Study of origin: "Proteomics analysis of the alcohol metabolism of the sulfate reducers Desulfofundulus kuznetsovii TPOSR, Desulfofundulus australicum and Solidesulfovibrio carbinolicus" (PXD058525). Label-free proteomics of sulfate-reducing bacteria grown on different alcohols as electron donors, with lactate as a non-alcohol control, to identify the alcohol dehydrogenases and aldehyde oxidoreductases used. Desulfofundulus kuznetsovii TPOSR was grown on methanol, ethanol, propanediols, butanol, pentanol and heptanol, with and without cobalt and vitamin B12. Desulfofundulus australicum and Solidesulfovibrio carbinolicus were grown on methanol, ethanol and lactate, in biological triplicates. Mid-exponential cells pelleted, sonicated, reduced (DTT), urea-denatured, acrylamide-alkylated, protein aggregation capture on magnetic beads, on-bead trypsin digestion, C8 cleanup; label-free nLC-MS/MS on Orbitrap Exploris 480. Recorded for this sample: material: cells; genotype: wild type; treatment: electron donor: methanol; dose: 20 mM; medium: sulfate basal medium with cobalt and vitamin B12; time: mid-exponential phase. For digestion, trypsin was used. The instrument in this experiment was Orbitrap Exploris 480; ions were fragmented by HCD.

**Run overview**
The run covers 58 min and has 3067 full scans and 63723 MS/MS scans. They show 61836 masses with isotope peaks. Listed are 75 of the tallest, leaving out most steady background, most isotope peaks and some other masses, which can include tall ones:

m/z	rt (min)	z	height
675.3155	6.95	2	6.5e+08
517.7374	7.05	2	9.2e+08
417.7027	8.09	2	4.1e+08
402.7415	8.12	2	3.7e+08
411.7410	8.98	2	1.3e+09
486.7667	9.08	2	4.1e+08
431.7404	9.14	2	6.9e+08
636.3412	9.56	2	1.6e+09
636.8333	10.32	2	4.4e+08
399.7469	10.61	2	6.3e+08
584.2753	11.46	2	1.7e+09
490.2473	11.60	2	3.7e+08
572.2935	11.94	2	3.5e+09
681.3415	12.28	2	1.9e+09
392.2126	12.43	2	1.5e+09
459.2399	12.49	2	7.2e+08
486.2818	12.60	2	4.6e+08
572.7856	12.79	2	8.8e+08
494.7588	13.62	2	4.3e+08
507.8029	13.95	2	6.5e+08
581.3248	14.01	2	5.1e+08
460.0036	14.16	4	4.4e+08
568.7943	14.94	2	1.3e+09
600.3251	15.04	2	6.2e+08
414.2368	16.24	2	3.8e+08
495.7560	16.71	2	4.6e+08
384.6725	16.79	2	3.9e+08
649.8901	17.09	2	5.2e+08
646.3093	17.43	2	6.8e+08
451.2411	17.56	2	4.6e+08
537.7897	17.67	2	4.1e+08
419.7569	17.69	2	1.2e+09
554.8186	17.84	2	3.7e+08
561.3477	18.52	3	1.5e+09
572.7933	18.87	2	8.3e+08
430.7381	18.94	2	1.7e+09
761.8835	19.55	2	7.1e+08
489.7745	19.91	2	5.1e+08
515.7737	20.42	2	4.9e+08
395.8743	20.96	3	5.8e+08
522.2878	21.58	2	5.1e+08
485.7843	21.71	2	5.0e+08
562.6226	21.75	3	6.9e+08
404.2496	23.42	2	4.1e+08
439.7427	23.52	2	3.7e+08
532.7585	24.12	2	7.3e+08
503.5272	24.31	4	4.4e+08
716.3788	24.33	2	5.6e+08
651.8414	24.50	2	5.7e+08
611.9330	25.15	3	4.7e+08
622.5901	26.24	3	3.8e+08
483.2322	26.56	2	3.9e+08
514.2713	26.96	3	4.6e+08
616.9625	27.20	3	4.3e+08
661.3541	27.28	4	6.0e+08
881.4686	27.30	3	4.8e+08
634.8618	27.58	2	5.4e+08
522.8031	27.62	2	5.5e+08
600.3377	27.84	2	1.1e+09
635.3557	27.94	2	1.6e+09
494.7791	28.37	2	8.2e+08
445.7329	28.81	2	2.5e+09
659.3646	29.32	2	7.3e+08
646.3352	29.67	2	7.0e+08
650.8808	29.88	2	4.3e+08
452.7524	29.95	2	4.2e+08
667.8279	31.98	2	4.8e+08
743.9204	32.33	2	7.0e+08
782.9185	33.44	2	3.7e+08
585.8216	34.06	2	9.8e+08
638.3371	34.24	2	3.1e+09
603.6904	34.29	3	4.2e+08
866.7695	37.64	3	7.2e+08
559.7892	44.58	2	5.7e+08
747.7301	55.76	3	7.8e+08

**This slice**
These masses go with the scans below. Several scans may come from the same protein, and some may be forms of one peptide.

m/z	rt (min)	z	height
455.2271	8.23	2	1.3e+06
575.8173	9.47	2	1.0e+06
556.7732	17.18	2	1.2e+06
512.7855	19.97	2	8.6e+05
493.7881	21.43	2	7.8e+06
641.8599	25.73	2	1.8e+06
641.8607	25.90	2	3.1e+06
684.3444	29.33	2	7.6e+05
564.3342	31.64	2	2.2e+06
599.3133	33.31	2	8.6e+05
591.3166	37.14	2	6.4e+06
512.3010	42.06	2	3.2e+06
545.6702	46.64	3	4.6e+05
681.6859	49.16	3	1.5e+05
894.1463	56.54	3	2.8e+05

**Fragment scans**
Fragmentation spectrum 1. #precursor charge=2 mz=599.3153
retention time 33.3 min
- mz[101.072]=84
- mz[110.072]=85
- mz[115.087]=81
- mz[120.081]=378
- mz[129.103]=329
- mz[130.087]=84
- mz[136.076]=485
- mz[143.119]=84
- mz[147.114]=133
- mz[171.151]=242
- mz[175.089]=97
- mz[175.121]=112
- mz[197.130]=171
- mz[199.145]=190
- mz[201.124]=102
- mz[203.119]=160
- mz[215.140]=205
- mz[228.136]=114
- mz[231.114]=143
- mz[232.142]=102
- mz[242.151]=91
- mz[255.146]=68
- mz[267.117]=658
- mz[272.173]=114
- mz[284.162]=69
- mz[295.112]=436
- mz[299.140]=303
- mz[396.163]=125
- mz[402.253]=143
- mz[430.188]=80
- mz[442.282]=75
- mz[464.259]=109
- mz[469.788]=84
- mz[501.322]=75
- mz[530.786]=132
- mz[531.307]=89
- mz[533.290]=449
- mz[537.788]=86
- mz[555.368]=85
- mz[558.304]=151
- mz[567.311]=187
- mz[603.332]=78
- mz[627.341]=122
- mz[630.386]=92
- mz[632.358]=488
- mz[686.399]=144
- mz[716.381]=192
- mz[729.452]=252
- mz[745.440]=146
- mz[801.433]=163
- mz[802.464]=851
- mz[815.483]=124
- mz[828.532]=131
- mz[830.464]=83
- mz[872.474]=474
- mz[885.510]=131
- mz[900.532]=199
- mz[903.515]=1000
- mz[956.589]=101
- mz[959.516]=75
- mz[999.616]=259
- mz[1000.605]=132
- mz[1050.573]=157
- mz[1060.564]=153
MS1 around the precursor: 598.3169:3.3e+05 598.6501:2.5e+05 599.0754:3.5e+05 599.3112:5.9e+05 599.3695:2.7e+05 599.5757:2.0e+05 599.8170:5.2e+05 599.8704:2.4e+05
Candidate: M(+15.99)FTGLVMGLGR 99%
From: Riboflavin synthase (C3Y92_18085, A0A4P6HP47, Solidesulfovibrio carbinolicus)
Fragment matches: 120.08: imm. F, 175.12: y1, 228.14: internal GLG, 231.11: b2-CH4SO, 232.14: y2, 267.12: a2, 295.11: b2, 396.16: b3, 402.25: y4, 533.29: y5, 567.31: parent-CH4SO 2+, 632.36: y6, 745.44: y7, 802.46: y8, 885.51: y9-H2O, 903.52: y9, 1050.57: y10

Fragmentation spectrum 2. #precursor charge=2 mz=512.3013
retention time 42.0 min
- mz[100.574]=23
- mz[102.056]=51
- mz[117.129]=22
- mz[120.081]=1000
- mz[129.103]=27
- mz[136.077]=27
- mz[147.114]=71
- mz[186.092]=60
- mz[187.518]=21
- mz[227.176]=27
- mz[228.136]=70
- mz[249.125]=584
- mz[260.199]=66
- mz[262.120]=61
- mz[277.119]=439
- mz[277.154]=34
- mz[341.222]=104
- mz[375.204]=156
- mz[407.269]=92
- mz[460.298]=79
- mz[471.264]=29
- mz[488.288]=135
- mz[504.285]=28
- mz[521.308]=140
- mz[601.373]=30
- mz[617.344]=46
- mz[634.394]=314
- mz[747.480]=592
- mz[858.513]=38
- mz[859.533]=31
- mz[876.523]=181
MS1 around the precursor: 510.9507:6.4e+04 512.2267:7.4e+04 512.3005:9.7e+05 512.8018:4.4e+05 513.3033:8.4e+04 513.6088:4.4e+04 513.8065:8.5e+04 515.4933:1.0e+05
Candidate: FEILNFIK 99%
From: ATPase (C3Y92_17605, A0A4P6HRT3, Solidesulfovibrio carbinolicus)
Fragment matches: 102.06: imm. E, 120.08: imm. F, 129.10: y1-H2O, 147.11: y1, 227.18: internal IL, 228.14: internal LN, 249.13: a2, 260.20: y2, 262.12: internal NF, 277.12: b2, 341.22: internal ILN, 375.20: internal LNF, 407.27: y3, 488.29: internal ILNF, 504.29: y4-NH3, 521.31: y4, 634.39: y5, 747.48: y6, 858.51: y7-H2O, 876.52: y7

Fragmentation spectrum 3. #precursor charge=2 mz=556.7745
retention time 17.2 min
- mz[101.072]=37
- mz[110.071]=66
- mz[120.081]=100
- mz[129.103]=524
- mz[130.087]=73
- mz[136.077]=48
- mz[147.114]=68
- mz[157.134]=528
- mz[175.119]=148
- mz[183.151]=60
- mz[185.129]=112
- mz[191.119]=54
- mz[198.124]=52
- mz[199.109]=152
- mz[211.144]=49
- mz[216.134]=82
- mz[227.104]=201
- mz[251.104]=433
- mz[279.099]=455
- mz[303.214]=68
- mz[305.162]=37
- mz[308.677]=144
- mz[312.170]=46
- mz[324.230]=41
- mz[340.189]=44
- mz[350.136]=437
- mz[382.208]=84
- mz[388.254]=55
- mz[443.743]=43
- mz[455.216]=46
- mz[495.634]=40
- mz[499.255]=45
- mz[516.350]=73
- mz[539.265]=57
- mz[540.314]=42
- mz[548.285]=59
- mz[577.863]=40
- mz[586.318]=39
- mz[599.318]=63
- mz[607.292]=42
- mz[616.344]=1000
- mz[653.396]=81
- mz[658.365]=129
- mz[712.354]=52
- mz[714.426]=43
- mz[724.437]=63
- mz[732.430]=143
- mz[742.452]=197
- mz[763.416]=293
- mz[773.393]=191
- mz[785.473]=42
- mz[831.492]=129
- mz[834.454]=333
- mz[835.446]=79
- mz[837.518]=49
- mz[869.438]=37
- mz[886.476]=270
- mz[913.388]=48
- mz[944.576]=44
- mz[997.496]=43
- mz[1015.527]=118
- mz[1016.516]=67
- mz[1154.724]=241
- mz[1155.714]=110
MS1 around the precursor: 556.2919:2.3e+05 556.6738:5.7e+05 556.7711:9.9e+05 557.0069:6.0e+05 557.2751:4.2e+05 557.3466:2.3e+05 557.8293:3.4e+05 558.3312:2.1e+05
Candidate: DYAFPSEKR 99%
From: ATPase (C3Y92_17605, A0A4P6HRT3, Solidesulfovibrio carbinolicus)
Fragment matches: 120.08: imm. F, 136.08: imm. Y, 175.12: y1, 251.10: a2, 279.10: b2, 303.21: y2, 308.68: y5 2+, 350.14: b3, 382.21: y6 2+, 499.26: y8 2+, 599.32: y5-NH3, 616.34: y5, 763.42: y6, 834.45: y7, 997.50: y8

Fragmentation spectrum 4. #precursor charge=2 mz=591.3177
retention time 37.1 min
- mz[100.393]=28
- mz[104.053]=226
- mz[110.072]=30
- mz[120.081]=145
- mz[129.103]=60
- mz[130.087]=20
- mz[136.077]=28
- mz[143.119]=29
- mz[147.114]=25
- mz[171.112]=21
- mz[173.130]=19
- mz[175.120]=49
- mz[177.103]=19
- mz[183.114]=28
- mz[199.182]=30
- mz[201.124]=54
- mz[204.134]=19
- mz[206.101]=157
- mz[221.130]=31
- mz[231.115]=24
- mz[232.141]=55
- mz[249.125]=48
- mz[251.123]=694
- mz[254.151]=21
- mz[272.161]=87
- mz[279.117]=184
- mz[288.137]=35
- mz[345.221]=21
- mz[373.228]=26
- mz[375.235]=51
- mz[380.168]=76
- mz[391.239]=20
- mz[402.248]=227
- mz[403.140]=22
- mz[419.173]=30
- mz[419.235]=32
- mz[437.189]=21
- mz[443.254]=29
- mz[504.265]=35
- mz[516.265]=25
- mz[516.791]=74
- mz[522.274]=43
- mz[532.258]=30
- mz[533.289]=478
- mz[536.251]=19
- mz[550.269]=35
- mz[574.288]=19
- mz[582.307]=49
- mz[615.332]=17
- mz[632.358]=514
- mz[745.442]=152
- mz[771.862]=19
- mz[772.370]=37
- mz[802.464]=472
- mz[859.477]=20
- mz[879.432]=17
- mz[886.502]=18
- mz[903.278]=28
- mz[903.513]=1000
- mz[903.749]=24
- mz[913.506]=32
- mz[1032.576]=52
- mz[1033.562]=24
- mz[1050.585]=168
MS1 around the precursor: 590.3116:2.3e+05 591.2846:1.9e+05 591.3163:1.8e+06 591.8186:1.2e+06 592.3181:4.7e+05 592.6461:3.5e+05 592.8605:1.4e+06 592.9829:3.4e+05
Compared with scan 1, this peptide measures about 16.00 Da lighter. Shared peaks include scan 1's y2, y4, y5, y6, y7, y8, y9 and y10. Shifted by that mass: scan 1's b2 to 279.12, b3 to 380.17.
Candidate: MFTGLVMGLGR 99%
From: Riboflavin synthase (C3Y92_18085, A0A4P6HP47, Solidesulfovibrio carbinolicus)
Fragment matches: 104.05: imm. M, 120.08: imm. F, 143.12: internal GL-CO, 171.11: internal GL, 175.12: y1, 221.13: internal FT-CO, 231.12: internal FT-H2O, 232.14: y2, 249.13: internal FT, 251.12: a2, 254.15: internal TGL-H2O, 272.16: internal TGL, 279.12: b2, 288.14: internal VMG, 373.23: y7 2+, 380.17: b3, 402.25: y4, 419.17: b4-H2O, 437.19: b4, 443.25: y9-H2O 2+, 516.27: y5-NH3, 516.79: y10-H2O 2+, 522.27: a5, 532.26: b5-H2O, 533.29: y5, 550.27: b5, 582.31: parent-H2O 2+, 615.33: y6-NH3, 632.36: y6, 745.44: y7, 802.46: y8, 903.51: y9, 1032.58: y10-H2O, 1033.56: y10-NH3, 1050.59: y10

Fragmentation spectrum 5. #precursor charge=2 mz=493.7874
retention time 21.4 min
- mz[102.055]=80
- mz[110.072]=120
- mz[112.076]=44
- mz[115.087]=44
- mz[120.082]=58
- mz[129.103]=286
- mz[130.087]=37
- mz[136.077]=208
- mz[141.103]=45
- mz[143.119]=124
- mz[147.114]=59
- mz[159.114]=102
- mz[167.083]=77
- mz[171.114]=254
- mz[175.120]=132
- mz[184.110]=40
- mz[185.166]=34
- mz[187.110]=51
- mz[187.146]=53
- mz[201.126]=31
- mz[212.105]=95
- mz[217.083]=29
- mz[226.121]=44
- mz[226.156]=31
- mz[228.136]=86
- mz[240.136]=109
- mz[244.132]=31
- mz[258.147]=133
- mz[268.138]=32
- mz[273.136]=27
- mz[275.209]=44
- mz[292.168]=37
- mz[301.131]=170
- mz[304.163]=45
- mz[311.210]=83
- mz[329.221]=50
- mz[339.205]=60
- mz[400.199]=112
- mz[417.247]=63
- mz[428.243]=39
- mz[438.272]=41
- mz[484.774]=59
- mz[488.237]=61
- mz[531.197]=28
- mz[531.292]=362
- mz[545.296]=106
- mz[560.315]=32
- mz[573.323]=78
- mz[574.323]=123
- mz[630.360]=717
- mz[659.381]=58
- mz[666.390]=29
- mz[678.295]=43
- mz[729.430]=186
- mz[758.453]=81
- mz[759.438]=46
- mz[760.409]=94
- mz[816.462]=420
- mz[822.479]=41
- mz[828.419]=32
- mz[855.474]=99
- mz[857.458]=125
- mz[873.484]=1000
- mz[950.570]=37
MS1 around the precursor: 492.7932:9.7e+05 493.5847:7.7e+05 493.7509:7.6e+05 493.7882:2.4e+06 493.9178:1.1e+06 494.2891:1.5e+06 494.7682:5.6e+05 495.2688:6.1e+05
Candidate: IGSVVNLER 99%
From: Riboflavin synthase (C3Y92_18085, A0A4P6HP47, Solidesulfovibrio carbinolicus)
Fragment matches: 102.06: imm. E, 143.12: a2, 159.11: internal SV-CO, 171.11: b2, 175.12: y1, 187.11: internal SV, 226.12: internal GSV-H2O, 228.14: internal NL, 240.14: b3-H2O, 244.13: internal GSV, 258.15: b3, 304.16: y2, 339.21: b4-H2O, 417.25: y3, 428.24: y8-H2O 2+, 438.27: b5-H2O, 531.29: y4, 630.36: y5, 666.39: b7-NH3, 729.43: y6, 816.46: y7, 855.47: y8-H2O, 873.48: y8

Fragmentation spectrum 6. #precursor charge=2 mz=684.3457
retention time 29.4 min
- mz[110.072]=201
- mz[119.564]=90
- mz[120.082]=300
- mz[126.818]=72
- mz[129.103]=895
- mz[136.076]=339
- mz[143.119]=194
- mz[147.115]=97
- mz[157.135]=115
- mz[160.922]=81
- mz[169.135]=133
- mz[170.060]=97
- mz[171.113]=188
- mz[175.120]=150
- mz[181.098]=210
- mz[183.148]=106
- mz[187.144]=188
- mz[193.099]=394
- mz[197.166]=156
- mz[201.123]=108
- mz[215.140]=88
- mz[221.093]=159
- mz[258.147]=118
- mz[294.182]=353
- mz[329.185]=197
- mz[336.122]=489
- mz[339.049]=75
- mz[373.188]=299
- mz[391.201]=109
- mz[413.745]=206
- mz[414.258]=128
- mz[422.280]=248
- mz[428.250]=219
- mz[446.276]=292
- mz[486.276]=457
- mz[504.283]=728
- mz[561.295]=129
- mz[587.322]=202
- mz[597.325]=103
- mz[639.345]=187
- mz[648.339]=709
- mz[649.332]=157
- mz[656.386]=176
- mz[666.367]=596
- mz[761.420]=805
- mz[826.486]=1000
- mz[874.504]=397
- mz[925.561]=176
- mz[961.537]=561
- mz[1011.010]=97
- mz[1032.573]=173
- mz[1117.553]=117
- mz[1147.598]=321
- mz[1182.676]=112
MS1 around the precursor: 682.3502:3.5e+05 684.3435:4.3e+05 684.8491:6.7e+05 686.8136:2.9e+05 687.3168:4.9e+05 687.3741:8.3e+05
Candidate: GYDASLLSDGTLR 99%
From: ATPase (C3Y92_17605, A0A4P6HRT3, Solidesulfovibrio carbinolicus)
Fragment matches: 136.08: imm. Y, 175.12: y1, 193.10: a2, 221.09: b2, 336.12: b3, 446.28: y4, 561.30: y5, 648.34: y6, 761.42: y7, 874.50: y8, 961.54: y9, 1032.57: y10, 1147.60: y11

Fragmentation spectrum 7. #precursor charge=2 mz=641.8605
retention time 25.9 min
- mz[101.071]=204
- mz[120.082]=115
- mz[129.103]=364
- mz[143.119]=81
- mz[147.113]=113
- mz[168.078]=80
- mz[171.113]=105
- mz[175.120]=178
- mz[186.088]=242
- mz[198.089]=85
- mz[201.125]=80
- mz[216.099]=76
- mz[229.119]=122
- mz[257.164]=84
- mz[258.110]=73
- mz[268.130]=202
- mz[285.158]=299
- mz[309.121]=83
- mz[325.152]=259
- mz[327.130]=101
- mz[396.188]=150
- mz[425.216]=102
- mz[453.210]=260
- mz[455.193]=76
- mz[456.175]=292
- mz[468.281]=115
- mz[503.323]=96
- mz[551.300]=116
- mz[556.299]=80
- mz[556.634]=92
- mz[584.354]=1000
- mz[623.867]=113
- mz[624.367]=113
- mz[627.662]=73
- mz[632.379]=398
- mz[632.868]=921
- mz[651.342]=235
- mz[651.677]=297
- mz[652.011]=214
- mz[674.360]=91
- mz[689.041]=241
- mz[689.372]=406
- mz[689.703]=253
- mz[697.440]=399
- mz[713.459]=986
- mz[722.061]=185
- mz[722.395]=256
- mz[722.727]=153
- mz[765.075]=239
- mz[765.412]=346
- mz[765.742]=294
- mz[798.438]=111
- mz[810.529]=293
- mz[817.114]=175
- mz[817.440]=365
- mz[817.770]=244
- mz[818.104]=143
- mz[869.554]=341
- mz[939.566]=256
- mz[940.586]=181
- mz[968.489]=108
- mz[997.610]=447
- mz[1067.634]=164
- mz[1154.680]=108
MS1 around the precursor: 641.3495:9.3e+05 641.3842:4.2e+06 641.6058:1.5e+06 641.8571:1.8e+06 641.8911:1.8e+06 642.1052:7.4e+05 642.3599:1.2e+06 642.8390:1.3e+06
Candidate: QSQEIIPQIAR 99%
From: ATPase (C3Y92_17605, A0A4P6HRT3, Solidesulfovibrio carbinolicus)
Fragment matches: 101.07: a1, 175.12: y1, 198.09: b2-H2O, 216.10: b2, 327.13: b3-NH3, 455.19: b4-H2O, 456.18: b4-NH3, 584.35: y5, 697.44: y6, 810.53: y7, 939.57: y8, 1067.63: y9
Probable second peptide in the scan: QGVGAGVPLTGVVK, charge 2, m/z 641.38; its peaks: 147.11: y1, 186.09: b2, 285.16: b3, 503.32: y5, 713.46: y7, 869.55: y9, 940.59: y10, 997.61: y11

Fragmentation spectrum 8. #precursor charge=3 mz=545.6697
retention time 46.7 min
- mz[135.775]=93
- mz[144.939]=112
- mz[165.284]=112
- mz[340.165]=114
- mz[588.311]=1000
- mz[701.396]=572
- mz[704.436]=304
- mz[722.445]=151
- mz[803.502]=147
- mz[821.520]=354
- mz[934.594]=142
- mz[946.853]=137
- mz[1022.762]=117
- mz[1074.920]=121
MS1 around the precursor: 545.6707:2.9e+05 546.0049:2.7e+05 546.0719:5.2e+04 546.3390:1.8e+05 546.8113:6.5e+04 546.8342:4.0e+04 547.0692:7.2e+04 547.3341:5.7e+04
Candidate: LPLSPLTVLIGANAAGK 90%
From: ATPase (C3Y92_17605, A0A4P6HRT3, Solidesulfovibrio carbinolicus)
Fragment matches: 588.31: y7, 701.40: y8, 704.44: b7-H2O, 722.45: b7, 803.50: b8-H2O, 821.52: b8, 934.59: b9

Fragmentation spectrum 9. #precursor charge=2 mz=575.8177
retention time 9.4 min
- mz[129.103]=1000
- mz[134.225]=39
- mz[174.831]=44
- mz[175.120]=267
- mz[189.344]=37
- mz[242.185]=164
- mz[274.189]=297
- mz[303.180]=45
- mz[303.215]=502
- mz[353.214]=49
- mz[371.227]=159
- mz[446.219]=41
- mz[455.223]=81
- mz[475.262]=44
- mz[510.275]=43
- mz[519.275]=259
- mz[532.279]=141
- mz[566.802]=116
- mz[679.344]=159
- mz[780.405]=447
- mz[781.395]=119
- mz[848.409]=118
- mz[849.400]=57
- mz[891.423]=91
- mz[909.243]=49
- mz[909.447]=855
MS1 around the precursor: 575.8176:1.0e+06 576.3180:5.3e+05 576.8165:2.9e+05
Candidate: LKETFGGDKR 99%
From: ATPase (C3Y92_17605, A0A4P6HRT3, Solidesulfovibrio carbinolicus)
Fragment matches: 175.12: y1, 242.19: b2, 303.22: y2, 353.21: b3-H2O, 371.23: b3, 446.22: y8-H2O 2+, 455.22: y8 2+, 475.26: y4, 510.28: y9-H2O 2+, 519.28: y9 2+, 532.28: y5, 566.80: parent-H2O 2+, 679.34: y6, 780.41: y7, 848.41: b8, 891.42: y8-H2O, 909.45: y8

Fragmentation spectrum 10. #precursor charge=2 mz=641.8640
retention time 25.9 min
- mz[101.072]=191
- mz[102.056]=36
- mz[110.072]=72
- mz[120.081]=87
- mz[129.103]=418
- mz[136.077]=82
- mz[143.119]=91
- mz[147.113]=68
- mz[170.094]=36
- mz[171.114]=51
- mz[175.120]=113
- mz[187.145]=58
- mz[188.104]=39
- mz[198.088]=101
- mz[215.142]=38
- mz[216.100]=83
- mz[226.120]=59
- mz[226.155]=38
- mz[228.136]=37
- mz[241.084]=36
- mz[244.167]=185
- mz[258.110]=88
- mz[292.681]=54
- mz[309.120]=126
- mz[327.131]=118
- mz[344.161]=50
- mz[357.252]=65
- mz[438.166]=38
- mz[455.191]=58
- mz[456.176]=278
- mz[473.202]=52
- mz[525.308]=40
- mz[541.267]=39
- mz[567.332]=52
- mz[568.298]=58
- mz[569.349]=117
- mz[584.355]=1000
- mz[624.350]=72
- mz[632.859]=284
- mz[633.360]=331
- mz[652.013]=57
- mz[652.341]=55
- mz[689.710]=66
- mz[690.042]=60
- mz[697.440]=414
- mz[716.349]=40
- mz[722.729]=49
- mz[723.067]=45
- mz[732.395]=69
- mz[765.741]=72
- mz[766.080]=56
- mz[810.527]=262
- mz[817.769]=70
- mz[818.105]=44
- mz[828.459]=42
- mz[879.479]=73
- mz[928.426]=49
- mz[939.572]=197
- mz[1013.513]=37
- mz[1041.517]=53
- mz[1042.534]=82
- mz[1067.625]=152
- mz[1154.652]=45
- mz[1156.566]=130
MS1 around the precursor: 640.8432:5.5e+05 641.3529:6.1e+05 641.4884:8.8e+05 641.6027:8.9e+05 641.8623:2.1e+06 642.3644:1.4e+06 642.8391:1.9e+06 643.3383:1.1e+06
Same precursor as scan 7 and at about the same time. The peaks in common include scan 7's b2, y1, y5, y6, y7, y8 and y9.
Candidate: QSQEIIPQIAR 99%
From: ATPase (C3Y92_17605, A0A4P6HRT3, Solidesulfovibrio carbinolicus)
Fragment matches: 101.07: a1, 102.06: imm. E, 175.12: y1, 188.10: a2, 198.09: b2-H2O, 216.10: b2, 226.12: internal PQ, 258.11: internal QE, 292.68: y5 2+, 327.13: b3-NH3, 344.16: b3, 455.19: b4-H2O, 456.18: b4-NH3, 473.20: b4, 525.31: y9-H2O 2+, 567.33: y5-NH3, 584.36: y5, 632.86: parent-H2O 2+, 633.36: parent-H2O 2+ isotope, 697.44: y6, 810.53: y7, 939.57: y8, 1067.63: y9, 1154.65: y10

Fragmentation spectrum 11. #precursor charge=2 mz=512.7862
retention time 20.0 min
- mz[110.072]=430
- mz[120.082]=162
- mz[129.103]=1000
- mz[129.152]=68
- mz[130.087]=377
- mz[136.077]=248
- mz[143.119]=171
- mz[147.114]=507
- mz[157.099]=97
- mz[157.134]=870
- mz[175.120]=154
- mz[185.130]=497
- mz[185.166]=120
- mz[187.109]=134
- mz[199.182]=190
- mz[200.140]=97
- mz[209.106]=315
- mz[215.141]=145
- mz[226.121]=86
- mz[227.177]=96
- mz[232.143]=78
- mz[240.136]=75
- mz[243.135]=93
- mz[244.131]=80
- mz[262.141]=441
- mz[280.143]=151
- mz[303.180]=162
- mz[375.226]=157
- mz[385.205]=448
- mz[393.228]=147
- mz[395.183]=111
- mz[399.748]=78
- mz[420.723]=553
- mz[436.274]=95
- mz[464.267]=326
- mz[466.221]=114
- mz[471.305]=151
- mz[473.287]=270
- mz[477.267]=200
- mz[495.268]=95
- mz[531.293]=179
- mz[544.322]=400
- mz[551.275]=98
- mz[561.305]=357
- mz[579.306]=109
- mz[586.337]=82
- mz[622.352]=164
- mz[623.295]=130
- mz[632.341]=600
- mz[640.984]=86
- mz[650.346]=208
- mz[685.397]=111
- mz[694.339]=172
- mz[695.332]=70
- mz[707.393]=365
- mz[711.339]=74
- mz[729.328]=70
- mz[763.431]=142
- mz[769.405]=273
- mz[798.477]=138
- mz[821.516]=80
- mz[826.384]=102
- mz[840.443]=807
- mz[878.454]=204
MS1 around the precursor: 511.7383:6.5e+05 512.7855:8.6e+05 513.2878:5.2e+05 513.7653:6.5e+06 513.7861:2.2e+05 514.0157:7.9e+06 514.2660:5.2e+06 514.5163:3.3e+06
Candidate: ALAHAWLDK 99%
From: ATPase (C3Y92_17605, A0A4P6HRT3, Solidesulfovibrio carbinolicus)
Fragment matches: 110.07: imm. H, 129.10: y1-H2O, 130.09: y1-NH3, 147.11: y1, 157.13: a2, 185.13: b2, 209.11: internal AH, 244.13: y2-H2O, 262.14: y2, 280.14: internal AHA, 375.23: y3, 385.21: y6 2+, 393.23: b4, 395.18: internal HAW, 420.72: y7 2+, 464.27: b5, 466.22: internal AHAW, 477.27: y8 2+, 561.31: y4, 622.35: a6, 632.34: y5, 650.35: b6, 763.43: b7, 769.41: y6, 840.44: y7, 878.45: b8

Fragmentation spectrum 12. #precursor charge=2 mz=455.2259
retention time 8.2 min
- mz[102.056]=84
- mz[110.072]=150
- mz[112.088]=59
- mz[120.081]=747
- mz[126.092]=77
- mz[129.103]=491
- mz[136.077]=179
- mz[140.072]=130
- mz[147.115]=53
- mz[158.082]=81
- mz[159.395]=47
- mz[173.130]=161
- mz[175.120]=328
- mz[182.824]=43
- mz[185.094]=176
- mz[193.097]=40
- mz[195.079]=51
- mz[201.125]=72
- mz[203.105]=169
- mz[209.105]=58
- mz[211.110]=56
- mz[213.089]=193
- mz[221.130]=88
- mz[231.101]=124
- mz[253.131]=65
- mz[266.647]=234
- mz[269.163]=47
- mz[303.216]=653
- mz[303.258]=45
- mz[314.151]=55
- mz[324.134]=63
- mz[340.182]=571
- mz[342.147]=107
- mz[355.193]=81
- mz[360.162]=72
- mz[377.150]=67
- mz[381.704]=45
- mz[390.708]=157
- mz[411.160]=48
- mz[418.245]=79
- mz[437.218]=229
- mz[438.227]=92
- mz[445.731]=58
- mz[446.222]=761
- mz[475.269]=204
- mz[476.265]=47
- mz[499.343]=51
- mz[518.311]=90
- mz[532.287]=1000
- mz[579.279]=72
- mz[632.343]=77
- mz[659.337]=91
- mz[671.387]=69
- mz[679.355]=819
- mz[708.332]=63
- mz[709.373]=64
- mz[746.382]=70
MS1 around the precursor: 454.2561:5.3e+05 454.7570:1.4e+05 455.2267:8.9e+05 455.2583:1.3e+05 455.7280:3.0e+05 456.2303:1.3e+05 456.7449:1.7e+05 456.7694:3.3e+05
Compared with scan 9, the neutral mass is about 241.18 Da lighter. Shared peaks include that scan's y1, y2, y4, y5 and y6.
Candidate: ETFGGDKR 99%
From: ATPase (C3Y92_17605, A0A4P6HRT3, Solidesulfovibrio carbinolicus)
Fragment matches: 102.06: a1, 112.09: imm. R-NH3, 120.08: imm. F, 175.12: y1, 203.11: a2, 213.09: b2-H2O, 231.10: b2, 266.65: y5 2+, 303.22: y2, 340.18: y6 2+, 360.16: b3-H2O, 377.15: internal FGGD, 381.70: y7-H2O 2+, 390.71: y7 2+, 418.25: y3, 446.22: parent-H2O 2+, 475.27: y4, 532.29: y5, 679.36: y6

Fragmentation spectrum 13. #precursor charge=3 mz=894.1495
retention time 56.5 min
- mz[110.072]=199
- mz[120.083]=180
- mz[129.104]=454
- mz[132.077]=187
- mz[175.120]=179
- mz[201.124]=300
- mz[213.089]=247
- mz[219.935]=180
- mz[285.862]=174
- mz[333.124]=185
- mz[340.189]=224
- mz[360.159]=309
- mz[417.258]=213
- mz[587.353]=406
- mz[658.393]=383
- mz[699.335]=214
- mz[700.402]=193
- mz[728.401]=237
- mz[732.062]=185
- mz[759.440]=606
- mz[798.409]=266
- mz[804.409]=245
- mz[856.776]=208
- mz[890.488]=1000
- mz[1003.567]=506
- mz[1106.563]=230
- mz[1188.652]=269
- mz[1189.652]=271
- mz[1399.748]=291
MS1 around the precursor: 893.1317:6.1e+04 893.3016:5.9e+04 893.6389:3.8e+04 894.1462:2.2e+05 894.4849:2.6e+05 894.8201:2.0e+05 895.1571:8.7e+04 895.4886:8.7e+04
Candidate: DLPDFPELVAQGPLGQLMTAGILER 90%
From: ATPase (C3Y92_17605, A0A4P6HRT3, Solidesulfovibrio carbinolicus)
Fragment matches: 120.08: imm. F, 175.12: y1, 201.12: a2, 213.09: internal PD, 340.19: internal PEL, 360.16: internal PDF, 587.35: y5, 658.39: y6, 699.34: internal PDFPEL, 728.40: y14 2+, 759.44: y7, 890.49: y8, 1003.57: y9, 1188.65: y11, 1189.65: y11 isotope

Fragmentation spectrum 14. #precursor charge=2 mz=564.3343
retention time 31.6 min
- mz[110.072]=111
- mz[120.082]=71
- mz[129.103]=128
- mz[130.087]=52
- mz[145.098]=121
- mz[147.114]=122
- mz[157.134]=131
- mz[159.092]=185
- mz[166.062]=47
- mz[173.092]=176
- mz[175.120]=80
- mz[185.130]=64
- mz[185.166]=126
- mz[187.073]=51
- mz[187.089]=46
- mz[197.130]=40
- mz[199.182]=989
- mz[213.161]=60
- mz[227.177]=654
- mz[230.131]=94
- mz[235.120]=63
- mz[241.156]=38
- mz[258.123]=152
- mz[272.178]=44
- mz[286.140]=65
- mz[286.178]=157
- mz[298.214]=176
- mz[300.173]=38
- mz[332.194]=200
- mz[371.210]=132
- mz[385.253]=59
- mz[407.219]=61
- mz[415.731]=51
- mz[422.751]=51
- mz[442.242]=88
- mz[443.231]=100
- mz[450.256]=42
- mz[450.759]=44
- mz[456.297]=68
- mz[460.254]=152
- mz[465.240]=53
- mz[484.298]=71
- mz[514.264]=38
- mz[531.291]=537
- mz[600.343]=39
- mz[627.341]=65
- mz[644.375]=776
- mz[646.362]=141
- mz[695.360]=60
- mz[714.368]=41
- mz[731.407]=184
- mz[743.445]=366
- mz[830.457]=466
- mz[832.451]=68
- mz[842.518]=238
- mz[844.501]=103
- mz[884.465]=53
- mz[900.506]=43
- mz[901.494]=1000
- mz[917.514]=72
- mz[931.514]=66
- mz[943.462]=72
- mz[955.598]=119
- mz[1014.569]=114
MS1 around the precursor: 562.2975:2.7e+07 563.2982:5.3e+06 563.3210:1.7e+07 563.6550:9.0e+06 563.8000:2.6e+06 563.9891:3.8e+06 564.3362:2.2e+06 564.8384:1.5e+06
Candidate: LLAWLAQGQK 99%
From: ATPase (C3Y92_17605, A0A4P6HRT3, Solidesulfovibrio carbinolicus)
Fragment matches: 129.10: y1-H2O, 130.09: y1-NH3, 147.11: y1, 157.13: internal LA-CO, 159.09: imm. W, 185.13: internal LA, 199.18: a2, 227.18: b2, 230.13: internal AW-CO, 258.12: internal AW, 272.18: internal WL-CO, 298.21: b3, 300.17: internal WL, 332.19: y3, 371.21: internal LAW, 407.22: y7-NH3 2+, 415.73: y7 2+, 442.24: y4-H2O, 443.23: y4-NH3, 456.30: a4, 460.25: y4, 484.30: b4, 514.26: y5-NH3, 531.29: y5, 644.38: y6, 830.46: y7, 884.47: y8-NH3, 901.49: y8, 1014.57: y9

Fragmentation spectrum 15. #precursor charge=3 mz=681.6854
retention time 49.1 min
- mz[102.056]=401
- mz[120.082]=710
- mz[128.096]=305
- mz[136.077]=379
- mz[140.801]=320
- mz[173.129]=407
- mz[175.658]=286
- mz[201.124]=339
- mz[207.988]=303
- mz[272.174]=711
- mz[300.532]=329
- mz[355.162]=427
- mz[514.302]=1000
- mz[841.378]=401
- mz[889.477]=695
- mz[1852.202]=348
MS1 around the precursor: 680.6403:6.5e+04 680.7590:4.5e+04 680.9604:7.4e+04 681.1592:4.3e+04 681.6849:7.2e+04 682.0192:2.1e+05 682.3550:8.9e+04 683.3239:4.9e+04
Candidate: SLPEQDIEEIDFLIEPR 90%
From: ATPase (C3Y92_17605, A0A4P6HRT3, Solidesulfovibrio carbinolicus)
Fragment matches: 102.06: imm. E, 120.08: imm. F, 173.13: a2, 201.12: b2, 272.17: y2, 355.16: internal PEQ, 514.30: y4, 889.48: y7

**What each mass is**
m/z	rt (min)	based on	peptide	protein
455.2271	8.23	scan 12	ETFGGDKR	ATPase (A0A4P6HRT3)
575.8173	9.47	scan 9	LKETFGGDKR	ATPase (A0A4P6HRT3)
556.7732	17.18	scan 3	DYAFPSEKR	ATPase (A0A4P6HRT3)
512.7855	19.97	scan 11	ALAHAWLDK	ATPase (A0A4P6HRT3)
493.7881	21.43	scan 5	IGSVVNLER	Riboflavin synthase (A0A4P6HP47)
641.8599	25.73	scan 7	QSQEIIPQIAR	ATPase (A0A4P6HRT3)
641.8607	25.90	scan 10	QSQEIIPQIAR	ATPase (A0A4P6HRT3)
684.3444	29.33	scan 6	GYDASLLSDGTLR	ATPase (A0A4P6HRT3)
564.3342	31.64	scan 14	LLAWLAQGQK	ATPase (A0A4P6HRT3)
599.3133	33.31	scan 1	M(+15.99)FTGLVMGLGR	Riboflavin synthase (A0A4P6HP47)
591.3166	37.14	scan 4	MFTGLVMGLGR	Riboflavin synthase (A0A4P6HP47)
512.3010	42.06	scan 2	FEILNFIK	ATPase (A0A4P6HRT3)
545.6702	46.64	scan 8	LPLSPLTVLIGANAAGK	ATPase (A0A4P6HRT3)
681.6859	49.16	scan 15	SLPEQDIEEIDFLIEPR	ATPase (A0A4P6HRT3)
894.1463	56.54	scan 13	DLPDFPELVAQGPLGQLMTAGILER	ATPase (A0A4P6HRT3)

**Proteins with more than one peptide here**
- Scans 1, 4 and 5: 2 peptides of Riboflavin synthase (C3Y92_18085, A0A4P6HP47, Solidesulfovibrio carbinolicus). These scans cover residues 1-11 and 77-85 of its 217 residues.
- Scans 2, 3, 6, 7, 8, 9, 10, 11, 12, 13, 14 and 15: 11 peptides of ATPase (C3Y92_17605, A0A4P6HRT3, Solidesulfovibrio carbinolicus). These scans cover residues 18-34, 43-52, 177-187, 208-216, 248-272, 279-301, 390-414 and 427-435 of its 442 residues.